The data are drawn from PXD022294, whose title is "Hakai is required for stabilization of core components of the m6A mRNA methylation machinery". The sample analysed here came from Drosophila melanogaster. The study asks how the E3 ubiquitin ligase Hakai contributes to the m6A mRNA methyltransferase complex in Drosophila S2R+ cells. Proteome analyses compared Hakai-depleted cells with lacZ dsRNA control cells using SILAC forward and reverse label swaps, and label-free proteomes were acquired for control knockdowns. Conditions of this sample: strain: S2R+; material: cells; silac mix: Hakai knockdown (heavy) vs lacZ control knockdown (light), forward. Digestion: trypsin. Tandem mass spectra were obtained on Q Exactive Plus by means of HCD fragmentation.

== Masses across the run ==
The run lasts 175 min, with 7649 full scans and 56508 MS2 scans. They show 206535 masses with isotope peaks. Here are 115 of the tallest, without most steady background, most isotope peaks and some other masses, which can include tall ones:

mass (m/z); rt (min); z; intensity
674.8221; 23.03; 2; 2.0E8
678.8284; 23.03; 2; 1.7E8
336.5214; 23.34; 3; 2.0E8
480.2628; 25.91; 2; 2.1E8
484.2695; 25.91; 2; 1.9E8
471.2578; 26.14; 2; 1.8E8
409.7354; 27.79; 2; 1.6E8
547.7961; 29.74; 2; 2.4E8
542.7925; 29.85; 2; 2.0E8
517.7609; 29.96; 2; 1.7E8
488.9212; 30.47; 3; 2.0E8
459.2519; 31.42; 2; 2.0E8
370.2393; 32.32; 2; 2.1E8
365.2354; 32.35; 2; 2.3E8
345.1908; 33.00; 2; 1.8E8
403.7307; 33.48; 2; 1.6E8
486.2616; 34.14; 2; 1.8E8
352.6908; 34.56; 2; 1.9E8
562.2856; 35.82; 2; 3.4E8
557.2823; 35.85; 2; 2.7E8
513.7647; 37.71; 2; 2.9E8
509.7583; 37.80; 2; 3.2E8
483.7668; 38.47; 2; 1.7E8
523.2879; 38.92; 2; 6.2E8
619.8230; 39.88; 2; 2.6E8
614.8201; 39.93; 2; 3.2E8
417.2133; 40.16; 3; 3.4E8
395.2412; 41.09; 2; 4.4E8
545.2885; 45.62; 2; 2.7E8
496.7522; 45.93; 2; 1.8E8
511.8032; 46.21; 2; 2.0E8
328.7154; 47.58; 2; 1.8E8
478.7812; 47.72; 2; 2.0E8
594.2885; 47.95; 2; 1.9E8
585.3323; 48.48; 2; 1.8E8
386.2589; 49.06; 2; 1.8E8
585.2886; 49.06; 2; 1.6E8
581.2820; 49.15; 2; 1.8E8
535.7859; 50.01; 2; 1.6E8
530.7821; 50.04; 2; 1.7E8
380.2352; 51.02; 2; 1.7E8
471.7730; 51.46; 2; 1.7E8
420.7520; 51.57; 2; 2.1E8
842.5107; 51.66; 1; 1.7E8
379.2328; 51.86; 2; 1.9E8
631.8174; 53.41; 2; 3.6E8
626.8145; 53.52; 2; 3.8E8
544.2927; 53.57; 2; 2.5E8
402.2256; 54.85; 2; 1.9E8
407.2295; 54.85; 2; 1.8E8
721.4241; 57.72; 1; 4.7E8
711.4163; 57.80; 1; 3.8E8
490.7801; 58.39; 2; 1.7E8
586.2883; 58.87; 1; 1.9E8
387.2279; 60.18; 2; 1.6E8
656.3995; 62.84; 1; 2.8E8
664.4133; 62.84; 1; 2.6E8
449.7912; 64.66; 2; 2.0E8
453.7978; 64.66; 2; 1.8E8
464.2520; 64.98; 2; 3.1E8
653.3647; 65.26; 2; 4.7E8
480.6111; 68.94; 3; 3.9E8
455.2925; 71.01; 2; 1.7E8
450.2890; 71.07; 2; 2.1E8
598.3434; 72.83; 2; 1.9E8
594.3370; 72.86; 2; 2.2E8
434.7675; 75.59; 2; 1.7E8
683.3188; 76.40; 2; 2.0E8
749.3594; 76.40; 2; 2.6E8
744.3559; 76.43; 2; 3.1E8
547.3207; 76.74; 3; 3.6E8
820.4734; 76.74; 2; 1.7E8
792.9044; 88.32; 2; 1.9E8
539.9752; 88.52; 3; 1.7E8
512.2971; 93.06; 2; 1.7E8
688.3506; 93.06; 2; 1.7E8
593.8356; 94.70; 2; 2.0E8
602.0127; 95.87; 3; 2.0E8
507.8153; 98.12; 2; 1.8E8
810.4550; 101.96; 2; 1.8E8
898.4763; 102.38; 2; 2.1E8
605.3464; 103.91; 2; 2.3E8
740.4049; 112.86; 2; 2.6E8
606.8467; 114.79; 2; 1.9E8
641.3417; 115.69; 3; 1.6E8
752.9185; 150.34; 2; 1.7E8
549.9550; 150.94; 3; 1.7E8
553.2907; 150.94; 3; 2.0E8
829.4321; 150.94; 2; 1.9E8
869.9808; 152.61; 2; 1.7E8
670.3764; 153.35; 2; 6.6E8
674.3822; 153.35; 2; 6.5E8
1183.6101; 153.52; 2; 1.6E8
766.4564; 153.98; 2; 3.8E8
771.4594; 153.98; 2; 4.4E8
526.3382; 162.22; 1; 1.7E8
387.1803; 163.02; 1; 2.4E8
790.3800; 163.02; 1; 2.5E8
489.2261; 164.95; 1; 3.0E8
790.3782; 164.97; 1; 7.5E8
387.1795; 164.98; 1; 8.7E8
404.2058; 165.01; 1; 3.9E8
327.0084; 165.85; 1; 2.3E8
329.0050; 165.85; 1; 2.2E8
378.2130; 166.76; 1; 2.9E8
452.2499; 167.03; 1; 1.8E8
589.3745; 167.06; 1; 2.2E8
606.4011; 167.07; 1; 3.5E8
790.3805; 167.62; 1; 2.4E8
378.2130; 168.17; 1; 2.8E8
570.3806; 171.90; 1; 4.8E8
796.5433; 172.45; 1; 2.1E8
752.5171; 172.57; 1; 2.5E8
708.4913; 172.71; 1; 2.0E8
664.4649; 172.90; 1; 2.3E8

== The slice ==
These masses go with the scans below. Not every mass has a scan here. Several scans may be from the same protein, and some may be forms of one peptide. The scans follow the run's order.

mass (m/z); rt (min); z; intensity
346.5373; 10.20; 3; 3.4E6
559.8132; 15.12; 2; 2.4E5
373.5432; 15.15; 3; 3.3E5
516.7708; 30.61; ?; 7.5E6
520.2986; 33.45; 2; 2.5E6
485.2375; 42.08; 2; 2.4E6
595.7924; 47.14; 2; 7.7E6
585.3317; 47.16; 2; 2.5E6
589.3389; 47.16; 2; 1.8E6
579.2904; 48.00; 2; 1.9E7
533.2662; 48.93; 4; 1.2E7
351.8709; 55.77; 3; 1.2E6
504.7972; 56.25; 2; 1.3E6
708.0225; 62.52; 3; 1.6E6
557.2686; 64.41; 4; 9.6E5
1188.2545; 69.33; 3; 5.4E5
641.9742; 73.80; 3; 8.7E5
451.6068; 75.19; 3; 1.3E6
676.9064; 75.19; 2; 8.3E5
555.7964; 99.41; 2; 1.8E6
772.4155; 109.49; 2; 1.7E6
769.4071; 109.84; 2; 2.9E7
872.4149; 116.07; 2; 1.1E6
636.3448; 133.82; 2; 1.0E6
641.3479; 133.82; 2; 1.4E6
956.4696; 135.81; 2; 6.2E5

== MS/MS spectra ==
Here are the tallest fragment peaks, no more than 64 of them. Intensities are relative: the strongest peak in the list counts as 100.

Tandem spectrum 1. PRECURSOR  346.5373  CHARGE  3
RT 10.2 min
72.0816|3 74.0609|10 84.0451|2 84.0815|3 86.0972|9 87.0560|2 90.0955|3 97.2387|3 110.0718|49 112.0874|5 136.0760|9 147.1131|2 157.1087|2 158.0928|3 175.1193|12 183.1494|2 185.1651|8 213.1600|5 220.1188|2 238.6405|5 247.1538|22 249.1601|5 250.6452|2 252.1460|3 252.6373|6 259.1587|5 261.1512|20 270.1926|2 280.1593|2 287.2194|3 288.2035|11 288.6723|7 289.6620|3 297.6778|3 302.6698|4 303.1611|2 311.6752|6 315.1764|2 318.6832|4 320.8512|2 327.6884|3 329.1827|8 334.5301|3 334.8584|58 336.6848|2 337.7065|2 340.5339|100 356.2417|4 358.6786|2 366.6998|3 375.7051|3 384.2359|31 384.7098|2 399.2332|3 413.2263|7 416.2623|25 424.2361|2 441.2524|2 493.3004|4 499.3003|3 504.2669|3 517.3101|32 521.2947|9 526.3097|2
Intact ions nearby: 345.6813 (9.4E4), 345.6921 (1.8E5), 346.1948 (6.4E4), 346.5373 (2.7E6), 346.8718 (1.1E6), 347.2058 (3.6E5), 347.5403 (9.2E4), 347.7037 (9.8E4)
Assigned peaks:
y1 +R 175.1193
y3 +IQ 416.2623
y4 +T 517.3101
y4 2+ 259.1587
y7 2+ +VHQ 441.2524
b4 521.2947
b4 2+ 261.1512
b5 2+ +T 311.6752
y1-H2O 157.1087
y1-NH3 158.0928
y3-NH3 399.2332
y4-H2O 499.3003
y4-NH3 2+ 250.6452
b4-NH3 504.2669
b4-H2O 2+ 252.1460
b4-NH3 2+ 252.6373
b5-H2O 2+ 302.6698
b5-NH3 2+ 303.1611
a4 493.3004
precursor-H2O 3+ 340.5339
immonium V 72.0816
immonium T 74.0609
immonium Q-NH3 84.0451
immonium L/I 86.0972
immonium H 110.0718
immonium R-NH3 112.0874
Match: RVHQTIQR
Confidence in the match: tentative, 50%
Runners-up: RVQHTIQR [speculative, 25%]
The order of two neighbouring residues is in doubt.

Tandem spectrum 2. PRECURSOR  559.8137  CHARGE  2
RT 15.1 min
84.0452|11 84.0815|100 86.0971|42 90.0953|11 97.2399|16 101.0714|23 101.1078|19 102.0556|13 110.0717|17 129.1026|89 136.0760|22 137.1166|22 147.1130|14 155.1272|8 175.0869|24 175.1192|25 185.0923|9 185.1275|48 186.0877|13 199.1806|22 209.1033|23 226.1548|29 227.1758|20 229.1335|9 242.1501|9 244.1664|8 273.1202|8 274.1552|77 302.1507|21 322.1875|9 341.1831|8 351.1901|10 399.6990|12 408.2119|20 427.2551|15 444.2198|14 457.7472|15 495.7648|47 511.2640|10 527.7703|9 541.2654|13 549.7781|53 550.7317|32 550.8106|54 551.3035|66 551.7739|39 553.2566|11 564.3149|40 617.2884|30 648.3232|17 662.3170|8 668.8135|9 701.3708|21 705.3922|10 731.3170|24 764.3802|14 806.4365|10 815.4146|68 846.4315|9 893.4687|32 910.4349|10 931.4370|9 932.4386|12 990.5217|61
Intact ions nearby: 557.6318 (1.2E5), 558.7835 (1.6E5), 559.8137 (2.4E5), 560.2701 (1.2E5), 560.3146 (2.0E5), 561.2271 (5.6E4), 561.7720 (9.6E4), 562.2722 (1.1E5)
Assigned peaks:
y1 +R 175.1192
y6 705.3922
y7 +T 806.4365
y8 +S 893.4687
y9 +P 990.5217
y9 2+ 495.7648
b2 +KP 226.1548
a1 101.1078
precursor-H2O 2+ 550.8106
precursor-NH3 2+ 551.3035
immonium K-NH3 84.0815
immonium L/I 86.0971
Match: KPSTTNITTR
Confidence in the match: good, 85%

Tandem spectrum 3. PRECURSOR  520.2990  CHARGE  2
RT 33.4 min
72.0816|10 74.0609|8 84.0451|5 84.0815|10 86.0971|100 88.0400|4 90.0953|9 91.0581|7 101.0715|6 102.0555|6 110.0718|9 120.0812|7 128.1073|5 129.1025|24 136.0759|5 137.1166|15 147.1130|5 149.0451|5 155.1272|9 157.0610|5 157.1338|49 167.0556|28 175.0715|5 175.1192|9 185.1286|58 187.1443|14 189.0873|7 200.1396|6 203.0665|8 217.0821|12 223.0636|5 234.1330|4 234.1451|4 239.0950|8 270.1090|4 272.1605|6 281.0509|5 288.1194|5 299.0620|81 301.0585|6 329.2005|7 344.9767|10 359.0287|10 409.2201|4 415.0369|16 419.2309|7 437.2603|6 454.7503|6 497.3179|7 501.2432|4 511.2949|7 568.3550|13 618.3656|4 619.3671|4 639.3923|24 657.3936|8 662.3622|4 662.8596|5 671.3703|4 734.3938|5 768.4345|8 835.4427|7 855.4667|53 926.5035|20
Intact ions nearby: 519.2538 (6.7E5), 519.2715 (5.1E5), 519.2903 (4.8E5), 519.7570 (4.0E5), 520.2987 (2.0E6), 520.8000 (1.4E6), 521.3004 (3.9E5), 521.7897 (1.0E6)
Assigned peaks:
y1 +K[Label:13C(6)15N(2)] 155.1272
y4 +TQL 497.3179
y5 +A 568.3550
y6 +A 639.3923
y7 +E 768.4345
y8 +S 855.4667
y9 +A 926.5035
b2 +IA 185.1286
b3 +S 272.1605
y1-H2O 137.1166
y8-H2O 2+ 419.2309
y9-H2O 2+ 454.7503
a2 157.1338
precursor-H2O 2+ 511.2949
internal-SE-CO 189.0873
internal-SE 217.0821
internal-ASE-H2O 270.1090
internal-ASE 288.1194
immonium T 74.0609
immonium E-H2O 84.0451
immonium L/I 86.0971
immonium Q 101.0715
immonium E 102.0555
Match: IASEAATQLK[Label:13C(6)15N(2)]
Confidence in the match: firm, 99%

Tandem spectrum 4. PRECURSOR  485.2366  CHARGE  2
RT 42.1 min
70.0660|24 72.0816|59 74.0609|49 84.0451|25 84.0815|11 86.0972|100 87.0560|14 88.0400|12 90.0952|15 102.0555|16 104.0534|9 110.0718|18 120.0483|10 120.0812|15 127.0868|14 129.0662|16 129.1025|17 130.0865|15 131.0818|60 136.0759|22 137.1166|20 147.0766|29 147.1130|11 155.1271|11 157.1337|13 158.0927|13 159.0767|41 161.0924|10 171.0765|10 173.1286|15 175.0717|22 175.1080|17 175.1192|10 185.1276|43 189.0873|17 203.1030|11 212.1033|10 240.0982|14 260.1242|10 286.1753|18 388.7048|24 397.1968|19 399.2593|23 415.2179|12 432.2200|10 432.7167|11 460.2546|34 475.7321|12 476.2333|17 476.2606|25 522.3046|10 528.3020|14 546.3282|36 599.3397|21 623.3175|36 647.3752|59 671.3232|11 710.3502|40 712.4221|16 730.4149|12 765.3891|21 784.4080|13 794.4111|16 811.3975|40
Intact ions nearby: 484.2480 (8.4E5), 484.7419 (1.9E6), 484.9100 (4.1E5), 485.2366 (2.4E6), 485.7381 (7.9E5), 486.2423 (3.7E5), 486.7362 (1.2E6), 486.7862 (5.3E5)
Assigned peaks:
y1 +R[Label:13C(6)15N(4)] 185.1276
y3 +FQ 460.2546
y4 +Y 623.3175
y5 +S 710.3502
y6 +T 811.3975
b2 +SA 159.0767
b3 +T 260.1242
y6-H2O 2+ 397.1968
y7-H2O 2+ 432.7167
a2 131.0818
precursor-H2O 2+ 476.2333
immonium T 74.0609
immonium Q-NH3 84.0451
immonium F 120.0812
immonium Y 136.0759
Match: SATSYFQR[Label:13C(6)15N(4)]
Confidence in the match: firm, 99%

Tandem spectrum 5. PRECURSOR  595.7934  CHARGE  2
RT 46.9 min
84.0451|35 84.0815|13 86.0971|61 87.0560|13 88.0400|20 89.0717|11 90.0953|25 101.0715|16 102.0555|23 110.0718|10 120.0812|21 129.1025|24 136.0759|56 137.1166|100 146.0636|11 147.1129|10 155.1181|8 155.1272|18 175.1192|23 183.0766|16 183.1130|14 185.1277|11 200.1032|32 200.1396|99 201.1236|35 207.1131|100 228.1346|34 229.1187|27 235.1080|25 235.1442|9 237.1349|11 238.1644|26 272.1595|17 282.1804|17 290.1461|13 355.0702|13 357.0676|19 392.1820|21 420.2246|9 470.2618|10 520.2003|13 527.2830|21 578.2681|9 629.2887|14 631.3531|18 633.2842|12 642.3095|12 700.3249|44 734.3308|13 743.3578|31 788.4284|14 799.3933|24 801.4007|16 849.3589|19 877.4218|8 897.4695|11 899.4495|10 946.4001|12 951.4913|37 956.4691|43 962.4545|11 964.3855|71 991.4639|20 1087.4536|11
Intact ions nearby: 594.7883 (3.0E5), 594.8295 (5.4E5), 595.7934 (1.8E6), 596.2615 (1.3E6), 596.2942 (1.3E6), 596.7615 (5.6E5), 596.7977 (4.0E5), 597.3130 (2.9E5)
Assigned peaks:
y1 +R[Label:13C(6)15N(4)] 185.1277
y2 +S 272.1595
y6 629.2887
y7 +A 700.3249
y8 +V 799.3933
y9 +Y 962.4545
b2 +DL 229.1187
b3 +Y 392.1820
a1 88.0400
a2 201.1236
immonium L/I 86.0971
immonium N 87.0560
immonium Y 136.0759
Match: DLYVANAGDSR[Label:13C(6)15N(4)]
Confidence in the match: fair, 65%

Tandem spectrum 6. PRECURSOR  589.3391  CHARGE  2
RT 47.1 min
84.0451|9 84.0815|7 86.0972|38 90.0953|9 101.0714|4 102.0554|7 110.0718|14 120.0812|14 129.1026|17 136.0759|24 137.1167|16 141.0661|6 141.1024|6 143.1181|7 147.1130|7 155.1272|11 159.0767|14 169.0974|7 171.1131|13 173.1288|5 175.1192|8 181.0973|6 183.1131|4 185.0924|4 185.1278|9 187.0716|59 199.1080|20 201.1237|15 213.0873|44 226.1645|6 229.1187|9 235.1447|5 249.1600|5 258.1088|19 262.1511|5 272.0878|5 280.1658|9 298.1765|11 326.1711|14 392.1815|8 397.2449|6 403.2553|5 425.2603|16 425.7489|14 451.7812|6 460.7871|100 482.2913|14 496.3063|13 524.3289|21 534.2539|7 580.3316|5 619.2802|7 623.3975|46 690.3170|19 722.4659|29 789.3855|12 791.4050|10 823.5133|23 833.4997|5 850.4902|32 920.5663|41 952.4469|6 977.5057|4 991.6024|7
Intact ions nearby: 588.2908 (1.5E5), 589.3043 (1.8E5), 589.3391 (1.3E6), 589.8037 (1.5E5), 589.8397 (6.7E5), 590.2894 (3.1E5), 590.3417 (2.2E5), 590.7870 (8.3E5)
Assigned peaks:
y1 +K[Label:13C(6)15N(2)] 155.1272
y2 +A 226.1645
y4 +AQ 425.2603
y5 +V 524.3289
y6 +V 623.3975
y7 +V 722.4659
y8 +T 823.5133
y9 +P 920.5663
y9 2+ 460.7871
y10 +A 991.6024
y10 2+ 496.3063
b2 +GE 187.0716
b3 +A 258.1088
y1-H2O 137.1167
y8-H2O 2+ 403.2553
y9-H2O 2+ 451.7812
a2 159.0767
precursor-H2O 2+ 580.3316
internal-AP-CO 141.1024
internal-VA-CO 143.1181
internal-AP 169.0974
internal-VA 171.1131
internal-TV-CO 173.1288
internal-PT-H2O 181.0973
internal-TV-H2O 183.1131
internal-PT 199.1080
internal-TV 201.1237
internal-PTV-H2O 280.1658
internal-PTV 298.1765
internal-PTVV 397.2449
immonium E-H2O 84.0451
immonium Q 101.0714
immonium E 102.0554
Match: GEAPTVVVAQAK[Label:13C(6)15N(2)]
Confidence in the match: firm, 99%

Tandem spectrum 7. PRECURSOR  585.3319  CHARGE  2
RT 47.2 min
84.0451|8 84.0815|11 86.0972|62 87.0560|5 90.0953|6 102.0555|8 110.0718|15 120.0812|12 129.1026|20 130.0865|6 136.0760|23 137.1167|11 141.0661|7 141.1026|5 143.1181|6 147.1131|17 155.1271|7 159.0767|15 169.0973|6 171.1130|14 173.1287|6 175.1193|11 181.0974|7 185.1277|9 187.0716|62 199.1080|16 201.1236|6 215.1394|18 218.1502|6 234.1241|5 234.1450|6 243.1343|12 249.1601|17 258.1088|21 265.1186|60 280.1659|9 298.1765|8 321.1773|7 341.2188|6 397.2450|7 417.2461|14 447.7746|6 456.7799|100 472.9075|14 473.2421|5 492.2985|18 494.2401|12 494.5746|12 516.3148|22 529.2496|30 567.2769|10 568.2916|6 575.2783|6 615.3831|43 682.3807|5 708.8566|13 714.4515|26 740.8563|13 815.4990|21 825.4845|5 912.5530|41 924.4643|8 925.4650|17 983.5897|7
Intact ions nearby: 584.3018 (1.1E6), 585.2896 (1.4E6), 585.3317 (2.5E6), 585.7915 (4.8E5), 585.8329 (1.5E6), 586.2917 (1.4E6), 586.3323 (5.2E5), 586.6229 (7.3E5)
Relative to scan 6, this peptide measures about 8.01 Da lighter. The peaks in common include scan 6's b2 and b3. Shifted by that mass: that scan's y1 to 147.1131, y2 to 218.1502, y4 to 417.2461, y5 to 516.3148, y6 to 615.3831.
Assigned peaks:
y1 +K 147.1131
y2 +A 218.1502
y4 +AQ 417.2461
y5 +V 516.3148
y6 +V 615.3831
y7 +V 714.4515
y8 +T 815.4990
y9 +P 912.5530
y9 2+ 456.7799
y10 +A 983.5897
y10 2+ 492.2985
b2 +GE 187.0716
b3 +A 258.1088
y1-H2O 129.1026
y1-NH3 130.0865
y2-NH3 201.1236
y9-H2O 2+ 447.7746
a2 159.0767
internal-AP-CO 141.1026
internal-VA-CO 143.1181
internal-AP 169.0973
internal-VA 171.1130
internal-PT-H2O 181.0974
internal-PT 199.1080
internal-PTV-H2O 280.1659
internal-PTV 298.1765
internal-PTVV 397.2450
immonium E-H2O 84.0451
immonium K-NH3 84.0815
immonium E 102.0555
Match: GEAPTVVVAQAK
Confidence in the match: firm, 99%

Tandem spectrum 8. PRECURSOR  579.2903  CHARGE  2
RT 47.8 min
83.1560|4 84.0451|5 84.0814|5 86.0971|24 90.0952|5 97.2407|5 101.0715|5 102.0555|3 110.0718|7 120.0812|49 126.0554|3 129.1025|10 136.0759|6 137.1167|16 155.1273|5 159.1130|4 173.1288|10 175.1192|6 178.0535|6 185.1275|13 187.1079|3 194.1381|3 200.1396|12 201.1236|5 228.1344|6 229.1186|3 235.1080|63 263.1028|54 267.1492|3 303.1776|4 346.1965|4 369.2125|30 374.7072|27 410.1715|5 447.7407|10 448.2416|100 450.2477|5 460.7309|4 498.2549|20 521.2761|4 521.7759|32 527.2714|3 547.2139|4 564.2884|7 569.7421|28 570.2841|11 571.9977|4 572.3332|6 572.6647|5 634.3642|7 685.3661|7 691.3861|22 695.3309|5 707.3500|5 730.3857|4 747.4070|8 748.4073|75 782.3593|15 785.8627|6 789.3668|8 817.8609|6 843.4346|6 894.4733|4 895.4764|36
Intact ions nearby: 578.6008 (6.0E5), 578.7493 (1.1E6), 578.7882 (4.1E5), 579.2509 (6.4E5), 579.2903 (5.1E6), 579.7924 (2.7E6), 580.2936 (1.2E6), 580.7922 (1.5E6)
Assigned peaks: no assignments
Match: unassigned

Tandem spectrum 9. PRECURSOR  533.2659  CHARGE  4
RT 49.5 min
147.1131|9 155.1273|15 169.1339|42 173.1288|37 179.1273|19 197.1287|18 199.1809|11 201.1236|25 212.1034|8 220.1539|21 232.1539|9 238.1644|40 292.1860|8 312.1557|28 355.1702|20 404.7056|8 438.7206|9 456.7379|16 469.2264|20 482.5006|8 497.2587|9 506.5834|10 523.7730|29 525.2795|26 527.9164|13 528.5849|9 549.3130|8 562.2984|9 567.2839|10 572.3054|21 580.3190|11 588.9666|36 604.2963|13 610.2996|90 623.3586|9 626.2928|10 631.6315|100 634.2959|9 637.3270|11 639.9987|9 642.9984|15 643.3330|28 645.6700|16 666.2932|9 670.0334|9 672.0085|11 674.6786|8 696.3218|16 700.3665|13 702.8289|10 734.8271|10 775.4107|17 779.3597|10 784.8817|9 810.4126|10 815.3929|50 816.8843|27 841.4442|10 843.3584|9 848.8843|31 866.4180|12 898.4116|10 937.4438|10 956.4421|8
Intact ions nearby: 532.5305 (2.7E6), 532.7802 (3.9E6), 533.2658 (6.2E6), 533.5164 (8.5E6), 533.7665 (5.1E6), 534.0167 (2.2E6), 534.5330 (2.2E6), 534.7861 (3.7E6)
Assigned peaks: no assignments
Match: unassigned

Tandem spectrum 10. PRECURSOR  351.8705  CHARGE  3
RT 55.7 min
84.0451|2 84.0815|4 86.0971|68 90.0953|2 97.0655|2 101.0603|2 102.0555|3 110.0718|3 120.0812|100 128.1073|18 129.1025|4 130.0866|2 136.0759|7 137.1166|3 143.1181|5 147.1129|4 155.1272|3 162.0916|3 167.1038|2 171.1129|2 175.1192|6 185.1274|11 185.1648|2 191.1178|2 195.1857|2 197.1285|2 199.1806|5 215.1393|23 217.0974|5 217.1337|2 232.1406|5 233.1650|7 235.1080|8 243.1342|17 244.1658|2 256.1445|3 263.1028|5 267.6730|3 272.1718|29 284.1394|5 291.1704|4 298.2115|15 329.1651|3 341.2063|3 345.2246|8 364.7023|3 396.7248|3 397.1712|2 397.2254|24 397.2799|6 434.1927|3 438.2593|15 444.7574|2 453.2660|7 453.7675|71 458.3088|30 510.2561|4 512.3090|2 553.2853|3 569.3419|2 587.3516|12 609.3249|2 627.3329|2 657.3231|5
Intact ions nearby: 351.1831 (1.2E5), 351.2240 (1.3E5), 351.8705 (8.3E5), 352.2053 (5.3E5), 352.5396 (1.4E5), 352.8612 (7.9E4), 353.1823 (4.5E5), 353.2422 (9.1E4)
Assigned peaks:
y1 +R[Label:13C(6)15N(4)] 185.1274
y2 +L 298.2115
y3 +V 397.2799
y4 +D 512.3090
y5 +D 627.3329
y6 2+ +R[Label:13C(6)15N(4)] 397.2254
y7 2+ +L 453.7675
b5 657.3231
b5 2+ 329.1651
y5-H2O 609.3249
y7-H2O 2+ 444.7574
a2 233.1650
internal-R[Label:13C(6)15N(4)]DD 397.1712
internal-LR[Label:13C(6)15N(4)]DD 510.2561
immonium L/I 86.0971
immonium F 120.0812
Match: FLR[Label:13C(6)15N(4)]DDVLR[Label:13C(6)15N(4)]
Confidence in the match: firm, 99%

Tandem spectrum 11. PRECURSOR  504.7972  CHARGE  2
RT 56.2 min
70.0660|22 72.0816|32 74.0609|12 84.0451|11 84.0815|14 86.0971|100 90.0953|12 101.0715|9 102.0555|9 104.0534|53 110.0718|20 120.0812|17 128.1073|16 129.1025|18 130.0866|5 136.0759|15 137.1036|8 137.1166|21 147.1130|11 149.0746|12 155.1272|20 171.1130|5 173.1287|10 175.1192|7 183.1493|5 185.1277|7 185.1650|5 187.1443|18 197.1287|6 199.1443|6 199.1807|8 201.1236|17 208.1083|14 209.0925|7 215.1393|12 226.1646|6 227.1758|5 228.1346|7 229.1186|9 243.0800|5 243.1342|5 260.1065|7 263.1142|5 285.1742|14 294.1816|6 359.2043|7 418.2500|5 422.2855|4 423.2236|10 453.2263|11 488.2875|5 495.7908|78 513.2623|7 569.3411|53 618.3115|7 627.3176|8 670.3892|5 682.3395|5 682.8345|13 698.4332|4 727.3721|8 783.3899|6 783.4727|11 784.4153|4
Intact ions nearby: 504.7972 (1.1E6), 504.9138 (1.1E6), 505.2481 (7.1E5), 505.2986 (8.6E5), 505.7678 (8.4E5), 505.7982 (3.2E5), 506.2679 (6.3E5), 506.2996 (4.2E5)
Assigned peaks:
y1 +R 175.1192
y3 +SP 359.2043
y5 +PL 569.3411
y5 2+ 285.1742
y6 +T 670.3892
y7 +L 783.4727
y4-NH3 2+ 228.1346
b2-H2O 208.1083
b2-NH3 209.0925
b4-NH3 423.2236
a1 101.0715
precursor-H2O 2+ 495.7908
immonium P 70.0660
immonium T 74.0609
immonium Q-NH3 84.0451
immonium L/I 86.0971
Match: QPLTPLSPR
Confidence in the match: firm, 99%

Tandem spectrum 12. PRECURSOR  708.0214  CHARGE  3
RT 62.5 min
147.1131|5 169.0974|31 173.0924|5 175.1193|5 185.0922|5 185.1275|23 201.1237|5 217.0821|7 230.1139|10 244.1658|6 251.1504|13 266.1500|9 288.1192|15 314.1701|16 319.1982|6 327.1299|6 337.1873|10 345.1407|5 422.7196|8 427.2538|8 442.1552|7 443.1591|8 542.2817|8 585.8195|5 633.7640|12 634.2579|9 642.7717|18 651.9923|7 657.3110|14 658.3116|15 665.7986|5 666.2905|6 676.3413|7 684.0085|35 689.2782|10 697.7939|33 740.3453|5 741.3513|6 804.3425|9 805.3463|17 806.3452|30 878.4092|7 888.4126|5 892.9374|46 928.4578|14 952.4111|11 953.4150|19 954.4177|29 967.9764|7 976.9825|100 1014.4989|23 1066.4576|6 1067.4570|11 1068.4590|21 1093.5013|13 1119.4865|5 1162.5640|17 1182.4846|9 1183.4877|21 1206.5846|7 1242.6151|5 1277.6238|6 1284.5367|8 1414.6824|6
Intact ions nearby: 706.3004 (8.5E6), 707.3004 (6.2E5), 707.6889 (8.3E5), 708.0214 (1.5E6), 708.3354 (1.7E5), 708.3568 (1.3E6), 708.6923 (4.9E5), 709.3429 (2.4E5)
Assigned peaks:
y1 +K 147.1131
y3 +AT 319.1982
y8 878.4092
y10 +SQ 1093.5013
y11 +L 1206.5846
y12 +A 1277.6238
y13 +H 1414.6824
y17 2+ 892.9374
y18 2+ +A 928.4578
y19 2+ +P 976.9825
y20 3+ +P 684.0085
b2 +AP 169.0974
b3 +P 266.1500
b4 +A 337.1873
b9 2+ 422.7196
y4-NH3 2+ 201.1237
y19-H2O 2+ 967.9764
internal-QSE-H2O 327.1299
internal-QSE 345.1407
Match: APPAPSSVHALSQSEDEVATK with an M+1 precursor
Confidence in the match: firm, 99%

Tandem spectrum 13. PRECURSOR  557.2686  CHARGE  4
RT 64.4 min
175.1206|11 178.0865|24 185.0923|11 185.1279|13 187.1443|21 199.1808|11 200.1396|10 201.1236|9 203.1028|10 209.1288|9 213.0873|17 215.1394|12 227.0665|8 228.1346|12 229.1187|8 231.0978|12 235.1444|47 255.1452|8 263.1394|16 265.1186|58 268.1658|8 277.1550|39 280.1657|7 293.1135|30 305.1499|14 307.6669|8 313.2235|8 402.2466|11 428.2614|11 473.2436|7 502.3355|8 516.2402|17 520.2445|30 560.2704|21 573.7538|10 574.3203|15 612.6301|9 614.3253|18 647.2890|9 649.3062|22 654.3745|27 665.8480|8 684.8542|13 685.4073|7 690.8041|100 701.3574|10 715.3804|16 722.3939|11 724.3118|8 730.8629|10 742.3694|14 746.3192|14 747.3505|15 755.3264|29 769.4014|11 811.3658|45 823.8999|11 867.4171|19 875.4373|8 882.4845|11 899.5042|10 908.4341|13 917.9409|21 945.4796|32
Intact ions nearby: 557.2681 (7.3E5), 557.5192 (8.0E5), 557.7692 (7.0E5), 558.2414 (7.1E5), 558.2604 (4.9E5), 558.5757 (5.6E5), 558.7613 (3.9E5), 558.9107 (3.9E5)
Assigned peaks:
y1 +R 175.1206
y3 +LN 402.2466
y5 +PD 614.3253
y5 2+ 307.6669
y6 +S 701.3574
y8 +PF 945.4796
y8 2+ 473.2436
y12 2+ 684.8542
y13 2+ +D 742.3694
y14 2+ +Y 823.8999
y15 2+ +S 867.4171
y16 2+ +T 917.9409
b2 +VY 263.1394
a2 235.1444
Match: VYETSYDTGHKPFSPDLNR
Confidence in the match: firm, 99%

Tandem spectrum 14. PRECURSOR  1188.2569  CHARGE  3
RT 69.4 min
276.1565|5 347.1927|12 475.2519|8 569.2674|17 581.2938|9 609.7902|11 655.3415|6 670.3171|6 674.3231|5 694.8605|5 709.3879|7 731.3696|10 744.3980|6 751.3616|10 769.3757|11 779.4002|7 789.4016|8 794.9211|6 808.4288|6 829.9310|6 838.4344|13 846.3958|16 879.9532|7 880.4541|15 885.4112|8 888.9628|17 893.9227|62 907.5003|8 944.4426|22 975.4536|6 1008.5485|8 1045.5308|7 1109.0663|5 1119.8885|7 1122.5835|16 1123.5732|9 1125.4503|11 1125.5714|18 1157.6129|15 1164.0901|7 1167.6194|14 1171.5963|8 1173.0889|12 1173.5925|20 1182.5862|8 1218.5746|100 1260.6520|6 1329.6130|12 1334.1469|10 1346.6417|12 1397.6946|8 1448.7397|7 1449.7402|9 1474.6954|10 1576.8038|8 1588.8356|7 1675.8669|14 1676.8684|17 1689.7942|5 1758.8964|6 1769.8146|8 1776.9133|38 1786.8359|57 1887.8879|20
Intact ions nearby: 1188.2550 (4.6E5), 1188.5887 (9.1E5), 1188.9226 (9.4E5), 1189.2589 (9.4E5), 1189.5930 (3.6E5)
Assigned peaks:
y2 +EK 276.1565
y3 +A 347.1927
y4 +Q 475.2519
y6 +QQ 731.3696
y7 +D 846.3958
y10 +PFQ 1218.5746
y10 2+ 609.7902
y11 +Q 1346.6417
y12 +Q 1474.6954
y14 +SQ 1689.7942
y15 +P 1786.8359
y15 2+ 893.9227
y16 +T 1887.8879
y16 2+ 944.4426
y24 2+ 1397.6946
b8 769.3757
b11 +KPQ 1122.5835
b14 +PTQ 1448.7397
b15 +Q 1576.8038
b16 +V 1675.8669
b16 2+ 838.4344
b17 +T 1776.9133
b17 2+ 888.9628
b21 2+ 1109.0663
b22 2+ +Q 1173.0889
y11-NH3 1329.6130
y15-NH3 1769.8146
y15-NH3 2+ 885.4112
b8-H2O 751.3616
b16-NH3 2+ 829.9310
b17-H2O 1758.8964
b17-H2O 2+ 879.9532
b22-H2O 2+ 1164.0901
precursor-NH3 3+ 1182.5862
internal-PSQQQ 569.2674
internal-PDGPTI 581.2938
internal-PTQQVT 655.3415
b17-H2O 2+ 13C 880.4541
b22 2+ 13C 1173.5925
b14 13C 1449.7402
b16 13C 1676.8684
Match: TSPDGPTIKPQPTQQVTPSQQQPFQDQQQAEK
Confidence in the match: good, 90%

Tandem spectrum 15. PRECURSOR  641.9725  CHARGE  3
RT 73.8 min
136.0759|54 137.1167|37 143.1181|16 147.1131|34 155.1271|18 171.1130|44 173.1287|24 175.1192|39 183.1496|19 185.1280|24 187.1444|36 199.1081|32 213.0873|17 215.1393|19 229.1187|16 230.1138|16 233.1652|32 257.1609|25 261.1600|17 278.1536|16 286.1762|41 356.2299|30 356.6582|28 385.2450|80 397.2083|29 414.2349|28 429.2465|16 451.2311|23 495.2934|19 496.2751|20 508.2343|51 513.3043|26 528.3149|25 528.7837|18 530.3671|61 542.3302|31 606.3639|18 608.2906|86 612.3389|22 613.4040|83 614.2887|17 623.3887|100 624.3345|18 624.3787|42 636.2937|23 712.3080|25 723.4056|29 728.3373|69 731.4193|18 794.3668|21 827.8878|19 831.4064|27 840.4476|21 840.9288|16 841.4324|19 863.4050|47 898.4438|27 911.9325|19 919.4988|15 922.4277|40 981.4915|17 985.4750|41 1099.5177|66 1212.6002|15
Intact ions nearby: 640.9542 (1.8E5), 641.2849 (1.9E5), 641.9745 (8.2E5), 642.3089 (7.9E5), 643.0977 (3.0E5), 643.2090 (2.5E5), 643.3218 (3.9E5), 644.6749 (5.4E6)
Assigned peaks:
y1 +R 175.1192
y3 +FE 451.2311
y4 +Y 614.2887
y5 +N 728.3373
y7 +GI 898.4438
y8 +S 985.4750
y9 +N 1099.5177
y10 +I 1212.6002
y14 2+ 827.8878
y15 2+ +A 863.4050
y16 2+ +P 911.9325
y16 3+ 608.2906
b2 +TP 199.1081
b7 712.3080
b7 2+ 356.6582
y15-CH4SO 2+ 831.4064
a2 171.1130
precursor-NH3 3+ 636.2937
immonium Y 136.0759
Match: TPAM[Oxidation]SAHINSGINYFER
Confidence in the match: firm, 99%

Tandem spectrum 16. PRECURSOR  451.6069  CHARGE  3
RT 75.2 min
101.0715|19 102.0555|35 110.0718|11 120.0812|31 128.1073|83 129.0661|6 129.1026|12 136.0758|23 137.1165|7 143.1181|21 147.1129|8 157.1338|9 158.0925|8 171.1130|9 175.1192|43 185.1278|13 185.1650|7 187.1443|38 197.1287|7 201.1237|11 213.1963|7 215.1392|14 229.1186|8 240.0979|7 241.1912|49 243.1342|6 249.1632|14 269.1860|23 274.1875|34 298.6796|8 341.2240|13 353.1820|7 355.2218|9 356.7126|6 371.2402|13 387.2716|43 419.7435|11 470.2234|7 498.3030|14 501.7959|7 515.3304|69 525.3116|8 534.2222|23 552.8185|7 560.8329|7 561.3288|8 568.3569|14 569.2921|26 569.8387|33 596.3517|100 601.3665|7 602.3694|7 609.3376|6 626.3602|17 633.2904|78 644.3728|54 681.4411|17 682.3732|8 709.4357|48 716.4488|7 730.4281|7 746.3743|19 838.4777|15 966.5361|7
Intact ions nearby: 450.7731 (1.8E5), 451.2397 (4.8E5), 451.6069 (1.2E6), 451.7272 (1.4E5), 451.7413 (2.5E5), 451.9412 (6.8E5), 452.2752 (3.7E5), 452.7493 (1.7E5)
Assigned peaks:
y1 +R 175.1192
y2 +V 274.1875
y3 +I 387.2716
y4 +Q 515.3304
y5 +E 644.3728
y10 2+ 569.8387
b2 +TI 215.1392
b3 +R 371.2402
b5 +PG 525.3116
b6 +A 596.3517
b6 2+ 298.6796
b7 +L 709.4357
b7 2+ 355.2218
b8 +E 838.4777
b8 2+ 419.7435
b9 +Q 966.5361
y1-NH3 158.0925
y4-NH3 498.3030
y5-H2O 626.3602
y10-H2O 2+ 560.8329
y10-NH3 2+ 561.3288
b2-H2O 197.1287
a2 187.1443
a6 568.3569
a7 681.4411
internal-GA 129.0661
internal-AL-CO 157.1338
internal-AL 185.1278
internal-LE 243.1342
immonium Q 101.0715
immonium E 102.0555
Match: TIRPGALEQIVR
Confidence in the match: firm, 99%

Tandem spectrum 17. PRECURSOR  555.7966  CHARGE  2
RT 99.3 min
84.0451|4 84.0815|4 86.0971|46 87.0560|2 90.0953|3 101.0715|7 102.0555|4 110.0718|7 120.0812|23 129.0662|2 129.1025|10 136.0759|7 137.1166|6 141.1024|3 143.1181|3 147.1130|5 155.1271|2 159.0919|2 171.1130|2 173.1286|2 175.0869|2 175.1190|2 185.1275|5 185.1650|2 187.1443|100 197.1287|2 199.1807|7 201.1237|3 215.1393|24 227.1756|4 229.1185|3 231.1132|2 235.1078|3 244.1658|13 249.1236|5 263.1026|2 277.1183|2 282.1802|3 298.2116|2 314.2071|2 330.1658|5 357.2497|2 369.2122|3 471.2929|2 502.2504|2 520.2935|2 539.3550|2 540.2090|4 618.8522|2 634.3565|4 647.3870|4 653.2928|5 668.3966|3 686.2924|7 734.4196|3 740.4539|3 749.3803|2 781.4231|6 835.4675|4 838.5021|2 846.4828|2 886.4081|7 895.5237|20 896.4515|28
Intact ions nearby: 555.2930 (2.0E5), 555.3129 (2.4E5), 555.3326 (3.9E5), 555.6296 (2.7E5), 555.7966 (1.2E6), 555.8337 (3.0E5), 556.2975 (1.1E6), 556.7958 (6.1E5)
Assigned peaks:
y1 +K 147.1130
y2 +P 244.1658
y3 +L 357.2497
y4 +N 471.2929
y5 +Y 634.3565
y6 +F 781.4231
y7 +D 896.4515
b2 +TL 215.1393
b3 +D 330.1658
y1-H2O 129.1025
b2-H2O 197.1287
a2 187.1443
internal-LD-CO 201.1237
internal-LD 229.1185
internal-DF-CO 235.1078
internal-DF 263.1026
internal-DFYN 540.2090
immonium K-NH3 84.0815
immonium L/I 86.0971
immonium N 87.0560
immonium F 120.0812
immonium Y 136.0759
Match: TLDFYNLPK
Confidence in the match: firm, 99%

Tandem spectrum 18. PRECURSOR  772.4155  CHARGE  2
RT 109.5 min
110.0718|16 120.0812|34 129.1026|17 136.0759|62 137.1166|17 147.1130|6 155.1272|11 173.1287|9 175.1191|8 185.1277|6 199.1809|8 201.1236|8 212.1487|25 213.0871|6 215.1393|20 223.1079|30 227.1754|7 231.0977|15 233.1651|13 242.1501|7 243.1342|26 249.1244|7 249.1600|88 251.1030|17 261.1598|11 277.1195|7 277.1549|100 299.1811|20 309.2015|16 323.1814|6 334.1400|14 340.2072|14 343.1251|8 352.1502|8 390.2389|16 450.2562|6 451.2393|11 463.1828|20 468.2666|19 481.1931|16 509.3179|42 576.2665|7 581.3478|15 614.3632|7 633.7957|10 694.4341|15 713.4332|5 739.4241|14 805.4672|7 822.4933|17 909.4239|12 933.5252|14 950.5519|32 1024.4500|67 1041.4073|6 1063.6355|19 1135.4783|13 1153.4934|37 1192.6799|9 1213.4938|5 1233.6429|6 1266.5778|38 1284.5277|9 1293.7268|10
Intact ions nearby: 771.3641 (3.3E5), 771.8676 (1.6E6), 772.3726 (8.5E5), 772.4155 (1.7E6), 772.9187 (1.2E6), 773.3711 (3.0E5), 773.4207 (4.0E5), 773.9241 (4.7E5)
Assigned peaks:
y1 +K[Label:13C(6)15N(2)] 155.1272
y2 +G 212.1487
y3 +Q 340.2072
y4 +Q 468.2666
y5 +L 581.3478
y6 +L 694.4341
y7 +Q 822.4933
y8 +Q 950.5519
y9 +I 1063.6355
y10 +E 1192.6799
y11 +T 1293.7268
b2 +SY 251.1030
b3 +T 352.1502
b4 +E 481.1931
y1-H2O 137.1166
y3-NH3 323.1814
y4-H2O 450.2562
y4-NH3 451.2393
y7-NH3 805.4672
y8-NH3 933.5252
b3-H2O 334.1400
b4-H2O 463.1828
b5-H2O 576.2665
a2 223.1079
immonium Y 136.0759
Match: SYTEIQQLLQQGK[Label:13C(6)15N(2)]
Confidence in the match: firm, 99%

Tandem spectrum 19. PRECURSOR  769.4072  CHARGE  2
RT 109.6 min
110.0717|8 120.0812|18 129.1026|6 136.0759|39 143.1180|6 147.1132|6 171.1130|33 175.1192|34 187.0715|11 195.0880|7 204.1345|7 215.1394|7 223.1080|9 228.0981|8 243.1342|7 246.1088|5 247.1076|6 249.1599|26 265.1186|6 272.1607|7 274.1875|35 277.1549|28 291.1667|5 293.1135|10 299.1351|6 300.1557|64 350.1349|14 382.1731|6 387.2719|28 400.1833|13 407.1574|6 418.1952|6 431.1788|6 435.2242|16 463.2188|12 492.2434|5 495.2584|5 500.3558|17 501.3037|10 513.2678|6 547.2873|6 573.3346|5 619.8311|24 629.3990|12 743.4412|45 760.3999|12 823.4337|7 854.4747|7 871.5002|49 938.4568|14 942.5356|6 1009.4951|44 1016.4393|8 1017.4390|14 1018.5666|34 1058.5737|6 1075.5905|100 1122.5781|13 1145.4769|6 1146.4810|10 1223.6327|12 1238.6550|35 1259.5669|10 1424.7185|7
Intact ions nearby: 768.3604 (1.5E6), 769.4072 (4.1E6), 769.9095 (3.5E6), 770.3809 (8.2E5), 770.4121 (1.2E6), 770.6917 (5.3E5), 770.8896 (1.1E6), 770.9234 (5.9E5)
Assigned peaks: no assignments
Match: unassigned

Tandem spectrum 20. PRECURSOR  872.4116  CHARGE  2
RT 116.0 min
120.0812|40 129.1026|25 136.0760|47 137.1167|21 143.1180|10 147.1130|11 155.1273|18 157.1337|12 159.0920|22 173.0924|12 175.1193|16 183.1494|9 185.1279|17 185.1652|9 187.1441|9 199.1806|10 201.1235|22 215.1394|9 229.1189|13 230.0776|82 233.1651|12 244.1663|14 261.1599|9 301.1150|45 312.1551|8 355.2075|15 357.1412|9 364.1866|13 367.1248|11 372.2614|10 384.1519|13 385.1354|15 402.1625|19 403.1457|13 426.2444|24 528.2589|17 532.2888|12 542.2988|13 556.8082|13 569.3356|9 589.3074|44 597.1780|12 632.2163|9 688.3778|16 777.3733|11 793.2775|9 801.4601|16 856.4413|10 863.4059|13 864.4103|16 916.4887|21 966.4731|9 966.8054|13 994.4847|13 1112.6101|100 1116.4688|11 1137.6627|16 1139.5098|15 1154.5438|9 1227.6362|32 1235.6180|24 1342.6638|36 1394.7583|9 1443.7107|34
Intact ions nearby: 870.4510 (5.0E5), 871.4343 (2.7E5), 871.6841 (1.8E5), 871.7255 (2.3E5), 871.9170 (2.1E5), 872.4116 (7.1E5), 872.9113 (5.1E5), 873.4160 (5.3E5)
Assigned peaks:
y1 +K[Label:13C(6)15N(2)] 155.1273
y3 +AE 355.2075
y4 +A 426.2444
y5 +Y 589.3074
y6 +V 688.3778
y7 +L 801.4601
y8 +D 916.4887
y10 +PV 1112.6101
y10 2+ 556.8082
y11 +D 1227.6362
y12 +D 1342.6638
y13 +T 1443.7107
b2 +DN 230.0776
b3 +A 301.1150
b4 +T 402.1625
b6 +DD 632.2163
y1-H2O 137.1167
b4-H2O 384.1519
b4-NH3 385.1354
precursor-H2O 2+ 863.4059
internal-AT 173.0924
internal-DL-CO 201.1235
internal-DL 229.1189
internal-DPV 312.1551
internal-ATDD 403.1457
immonium Y 136.0760
Match: DNATDDPVDLVYAAEK[Label:13C(6)15N(2)]
Confidence in the match: firm, 99%

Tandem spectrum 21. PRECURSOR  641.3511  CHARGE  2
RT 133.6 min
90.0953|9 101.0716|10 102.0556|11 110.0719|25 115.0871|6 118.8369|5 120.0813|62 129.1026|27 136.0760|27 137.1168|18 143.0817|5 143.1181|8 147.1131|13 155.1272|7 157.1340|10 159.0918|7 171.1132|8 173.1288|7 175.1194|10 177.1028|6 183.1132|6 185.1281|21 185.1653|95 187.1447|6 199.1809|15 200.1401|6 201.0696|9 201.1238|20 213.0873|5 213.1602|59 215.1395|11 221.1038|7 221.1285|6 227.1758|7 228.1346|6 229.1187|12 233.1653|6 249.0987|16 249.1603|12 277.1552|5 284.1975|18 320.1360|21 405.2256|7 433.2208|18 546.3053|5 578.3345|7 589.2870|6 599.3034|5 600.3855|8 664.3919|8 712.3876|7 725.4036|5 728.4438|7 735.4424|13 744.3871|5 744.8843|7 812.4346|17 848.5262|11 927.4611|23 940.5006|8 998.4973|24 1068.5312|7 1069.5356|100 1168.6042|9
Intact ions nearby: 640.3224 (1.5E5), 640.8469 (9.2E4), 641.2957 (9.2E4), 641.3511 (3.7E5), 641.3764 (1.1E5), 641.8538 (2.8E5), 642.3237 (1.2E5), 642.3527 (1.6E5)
Assigned peaks:
y1 +R[Label:13C(6)15N(4)] 185.1281
y4 +FVF 578.3345
y5 +F 725.4036
y6 +S 812.4346
y7 +D 927.4611
y8 +A 998.4973
y9 +A 1069.5356
y10 +V 1168.6042
b2 +IV 213.1602
b3 +A 284.1975
a2 185.1653
internal-AA-CO 115.0871
internal-AA 143.0817
internal-VA-CO 143.1181
internal-VA 171.1132
immonium F 120.0813
Match: IVAADSFFVFR[Label:13C(6)15N(4)]
Confidence in the match: firm, 99%

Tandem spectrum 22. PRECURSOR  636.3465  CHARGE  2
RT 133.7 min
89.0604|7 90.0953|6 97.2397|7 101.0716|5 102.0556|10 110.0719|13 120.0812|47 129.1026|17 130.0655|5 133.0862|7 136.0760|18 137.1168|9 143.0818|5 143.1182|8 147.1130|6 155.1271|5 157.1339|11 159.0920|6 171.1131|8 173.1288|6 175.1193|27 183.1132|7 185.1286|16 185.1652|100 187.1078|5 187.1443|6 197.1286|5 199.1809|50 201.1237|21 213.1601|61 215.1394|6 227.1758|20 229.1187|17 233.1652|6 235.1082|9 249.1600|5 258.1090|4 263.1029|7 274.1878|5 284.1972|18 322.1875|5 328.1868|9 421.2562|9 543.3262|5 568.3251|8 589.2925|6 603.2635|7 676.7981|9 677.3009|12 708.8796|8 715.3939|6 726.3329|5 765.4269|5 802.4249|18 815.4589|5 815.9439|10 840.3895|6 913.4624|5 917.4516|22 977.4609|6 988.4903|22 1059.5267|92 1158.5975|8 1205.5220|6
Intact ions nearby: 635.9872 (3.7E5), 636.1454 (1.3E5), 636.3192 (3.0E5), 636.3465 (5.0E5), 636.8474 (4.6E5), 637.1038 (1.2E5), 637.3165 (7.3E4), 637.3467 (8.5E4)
Compared with scan 21, this peptide measures about 10.01 Da lighter. Recurring here: scan 21's b2 and b3. Shifted by that mass: scan 21's y1 to 175.1193, y4 to 568.3251, y5 to 715.3939, y6 to 802.4249, y7 to 917.4516.
Assigned peaks:
y1 +R 175.1193
y2 +F 322.1875
y3 +V 421.2562
y4 +F 568.3251
y5 +F 715.3939
y6 +S 802.4249
y7 +D 917.4516
y8 +A 988.4903
y9 +A 1059.5267
y10 +V 1158.5975
b2 +IV 213.1601
b3 +A 284.1972
a2 185.1652
internal-AA 143.0818
internal-VA-CO 143.1182
internal-VA 171.1131
internal-SF 235.1082
internal-AAD 258.1090
immonium F 120.0812
Match: IVAADSFFVFR
Confidence in the match: firm, 99%

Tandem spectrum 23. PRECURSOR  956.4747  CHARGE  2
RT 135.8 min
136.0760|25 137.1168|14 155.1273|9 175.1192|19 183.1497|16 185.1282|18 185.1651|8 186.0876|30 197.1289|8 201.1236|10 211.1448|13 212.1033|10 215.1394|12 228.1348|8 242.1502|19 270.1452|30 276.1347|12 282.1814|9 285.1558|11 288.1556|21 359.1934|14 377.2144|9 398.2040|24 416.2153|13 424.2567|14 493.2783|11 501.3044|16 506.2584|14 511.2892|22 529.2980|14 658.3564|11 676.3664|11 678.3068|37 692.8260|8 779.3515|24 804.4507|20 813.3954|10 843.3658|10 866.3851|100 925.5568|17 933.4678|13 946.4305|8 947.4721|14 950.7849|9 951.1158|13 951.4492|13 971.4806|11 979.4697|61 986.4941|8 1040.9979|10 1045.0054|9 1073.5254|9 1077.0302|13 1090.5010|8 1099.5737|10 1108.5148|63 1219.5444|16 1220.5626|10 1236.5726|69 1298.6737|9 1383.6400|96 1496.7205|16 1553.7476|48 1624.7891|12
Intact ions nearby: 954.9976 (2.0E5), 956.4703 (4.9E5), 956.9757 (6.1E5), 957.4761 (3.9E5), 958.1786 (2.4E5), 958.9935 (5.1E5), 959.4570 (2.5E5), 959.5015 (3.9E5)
Assigned peaks: no assignments
Match: no reliable match

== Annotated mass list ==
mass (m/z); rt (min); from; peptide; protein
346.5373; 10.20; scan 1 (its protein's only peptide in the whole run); RVHQTIQR (uncertain); dila, if the peptide is right (rests on one peptide)
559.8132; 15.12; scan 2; KPSTTNITTR; S-phase kinase-associated protein 2 (D3DMH0)
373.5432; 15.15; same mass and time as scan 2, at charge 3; KPSTTNITTR; S-phase kinase-associated protein 2 (D3DMH0)
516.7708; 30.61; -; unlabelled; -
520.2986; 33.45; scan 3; IASEAATQLK[Label:13C(6)15N(2)]; Pc
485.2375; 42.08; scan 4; SATSYFQR[Label:13C(6)15N(4)]; sky
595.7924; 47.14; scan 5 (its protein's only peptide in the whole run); DLYVANAGDSR[Label:13C(6)15N(4)] (uncertain); CG10417, if the peptide is right (rests on one peptide)
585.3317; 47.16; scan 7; GEAPTVVVAQAK; CG10616
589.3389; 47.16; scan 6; GEAPTVVVAQAK[Label:13C(6)15N(2)]; CG10616
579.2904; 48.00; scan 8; unlabelled; -
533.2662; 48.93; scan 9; unlabelled; -
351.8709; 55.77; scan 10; FLR[Label:13C(6)15N(4)]DDVLR[Label:13C(6)15N(4)]; CG10616
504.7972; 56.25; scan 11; QPLTPLSPR; Pc
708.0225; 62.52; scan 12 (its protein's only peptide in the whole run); APPAPSSVHALSQSEDEVATK with an M+1 precursor; LD44032p (Q9VHX1) (rests on one peptide)
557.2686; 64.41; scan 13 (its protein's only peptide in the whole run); VYETSYDTGHKPFSPDLNR; RE05480p (Q7YU26) (rests on one peptide)
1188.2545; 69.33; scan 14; TSPDGPTIKPQPTQQVTPSQQQPFQDQQQAEK; Pc
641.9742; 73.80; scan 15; TPAM[Oxidation]SAHINSGINYFER; S-phase kinase-associated protein 2 (D3DMH0)
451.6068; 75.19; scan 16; TIRPGALEQIVR; S-phase kinase-associated protein 2 (D3DMH0)
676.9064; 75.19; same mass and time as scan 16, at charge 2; TIRPGALEQIVR; S-phase kinase-associated protein 2 (D3DMH0)
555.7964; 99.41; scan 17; TLDFYNLPK; sky
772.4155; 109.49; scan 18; SYTEIQQLLQQGK[Label:13C(6)15N(2)]; sky
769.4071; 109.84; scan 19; unlabelled; -
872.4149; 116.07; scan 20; DNATDDPVDLVYAAEK[Label:13C(6)15N(2)]; Pc
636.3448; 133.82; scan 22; IVAADSFFVFR; S-phase kinase-associated protein 2 (D3DMH0)
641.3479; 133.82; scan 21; IVAADSFFVFR[Label:13C(6)15N(4)]; S-phase kinase-associated protein 2 (D3DMH0)
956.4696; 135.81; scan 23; unlabelled; -

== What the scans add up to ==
- Scans 2, 15, 16, 21 and 22: 4 peptides of S-phase kinase-associated protein 2 (CG9772-RB, D3DMH0). These scans cover residues 226-263 and 310-321 of its 581 residues.
- Scans 3, 11, 14 and 20: 4 peptides of Polycomb group protein Pc (Pc, P26017). These scans cover residues 15-30, 227-268 and 327-335 of its 390 residues.
- Scans 4, 17 and 18: 3 peptides of GTPase-activating protein skywalker (sky, Q9VIH7). These scans cover residues 40-48, 58-70 and 230-237 of its 587 residues.
- Scans 6, 7 and 10: 2 peptides of Protein odr-4 homolog (CG10616, Q9VTX8). These scans cover residues 337-344 and 402-413 of its 492 residues.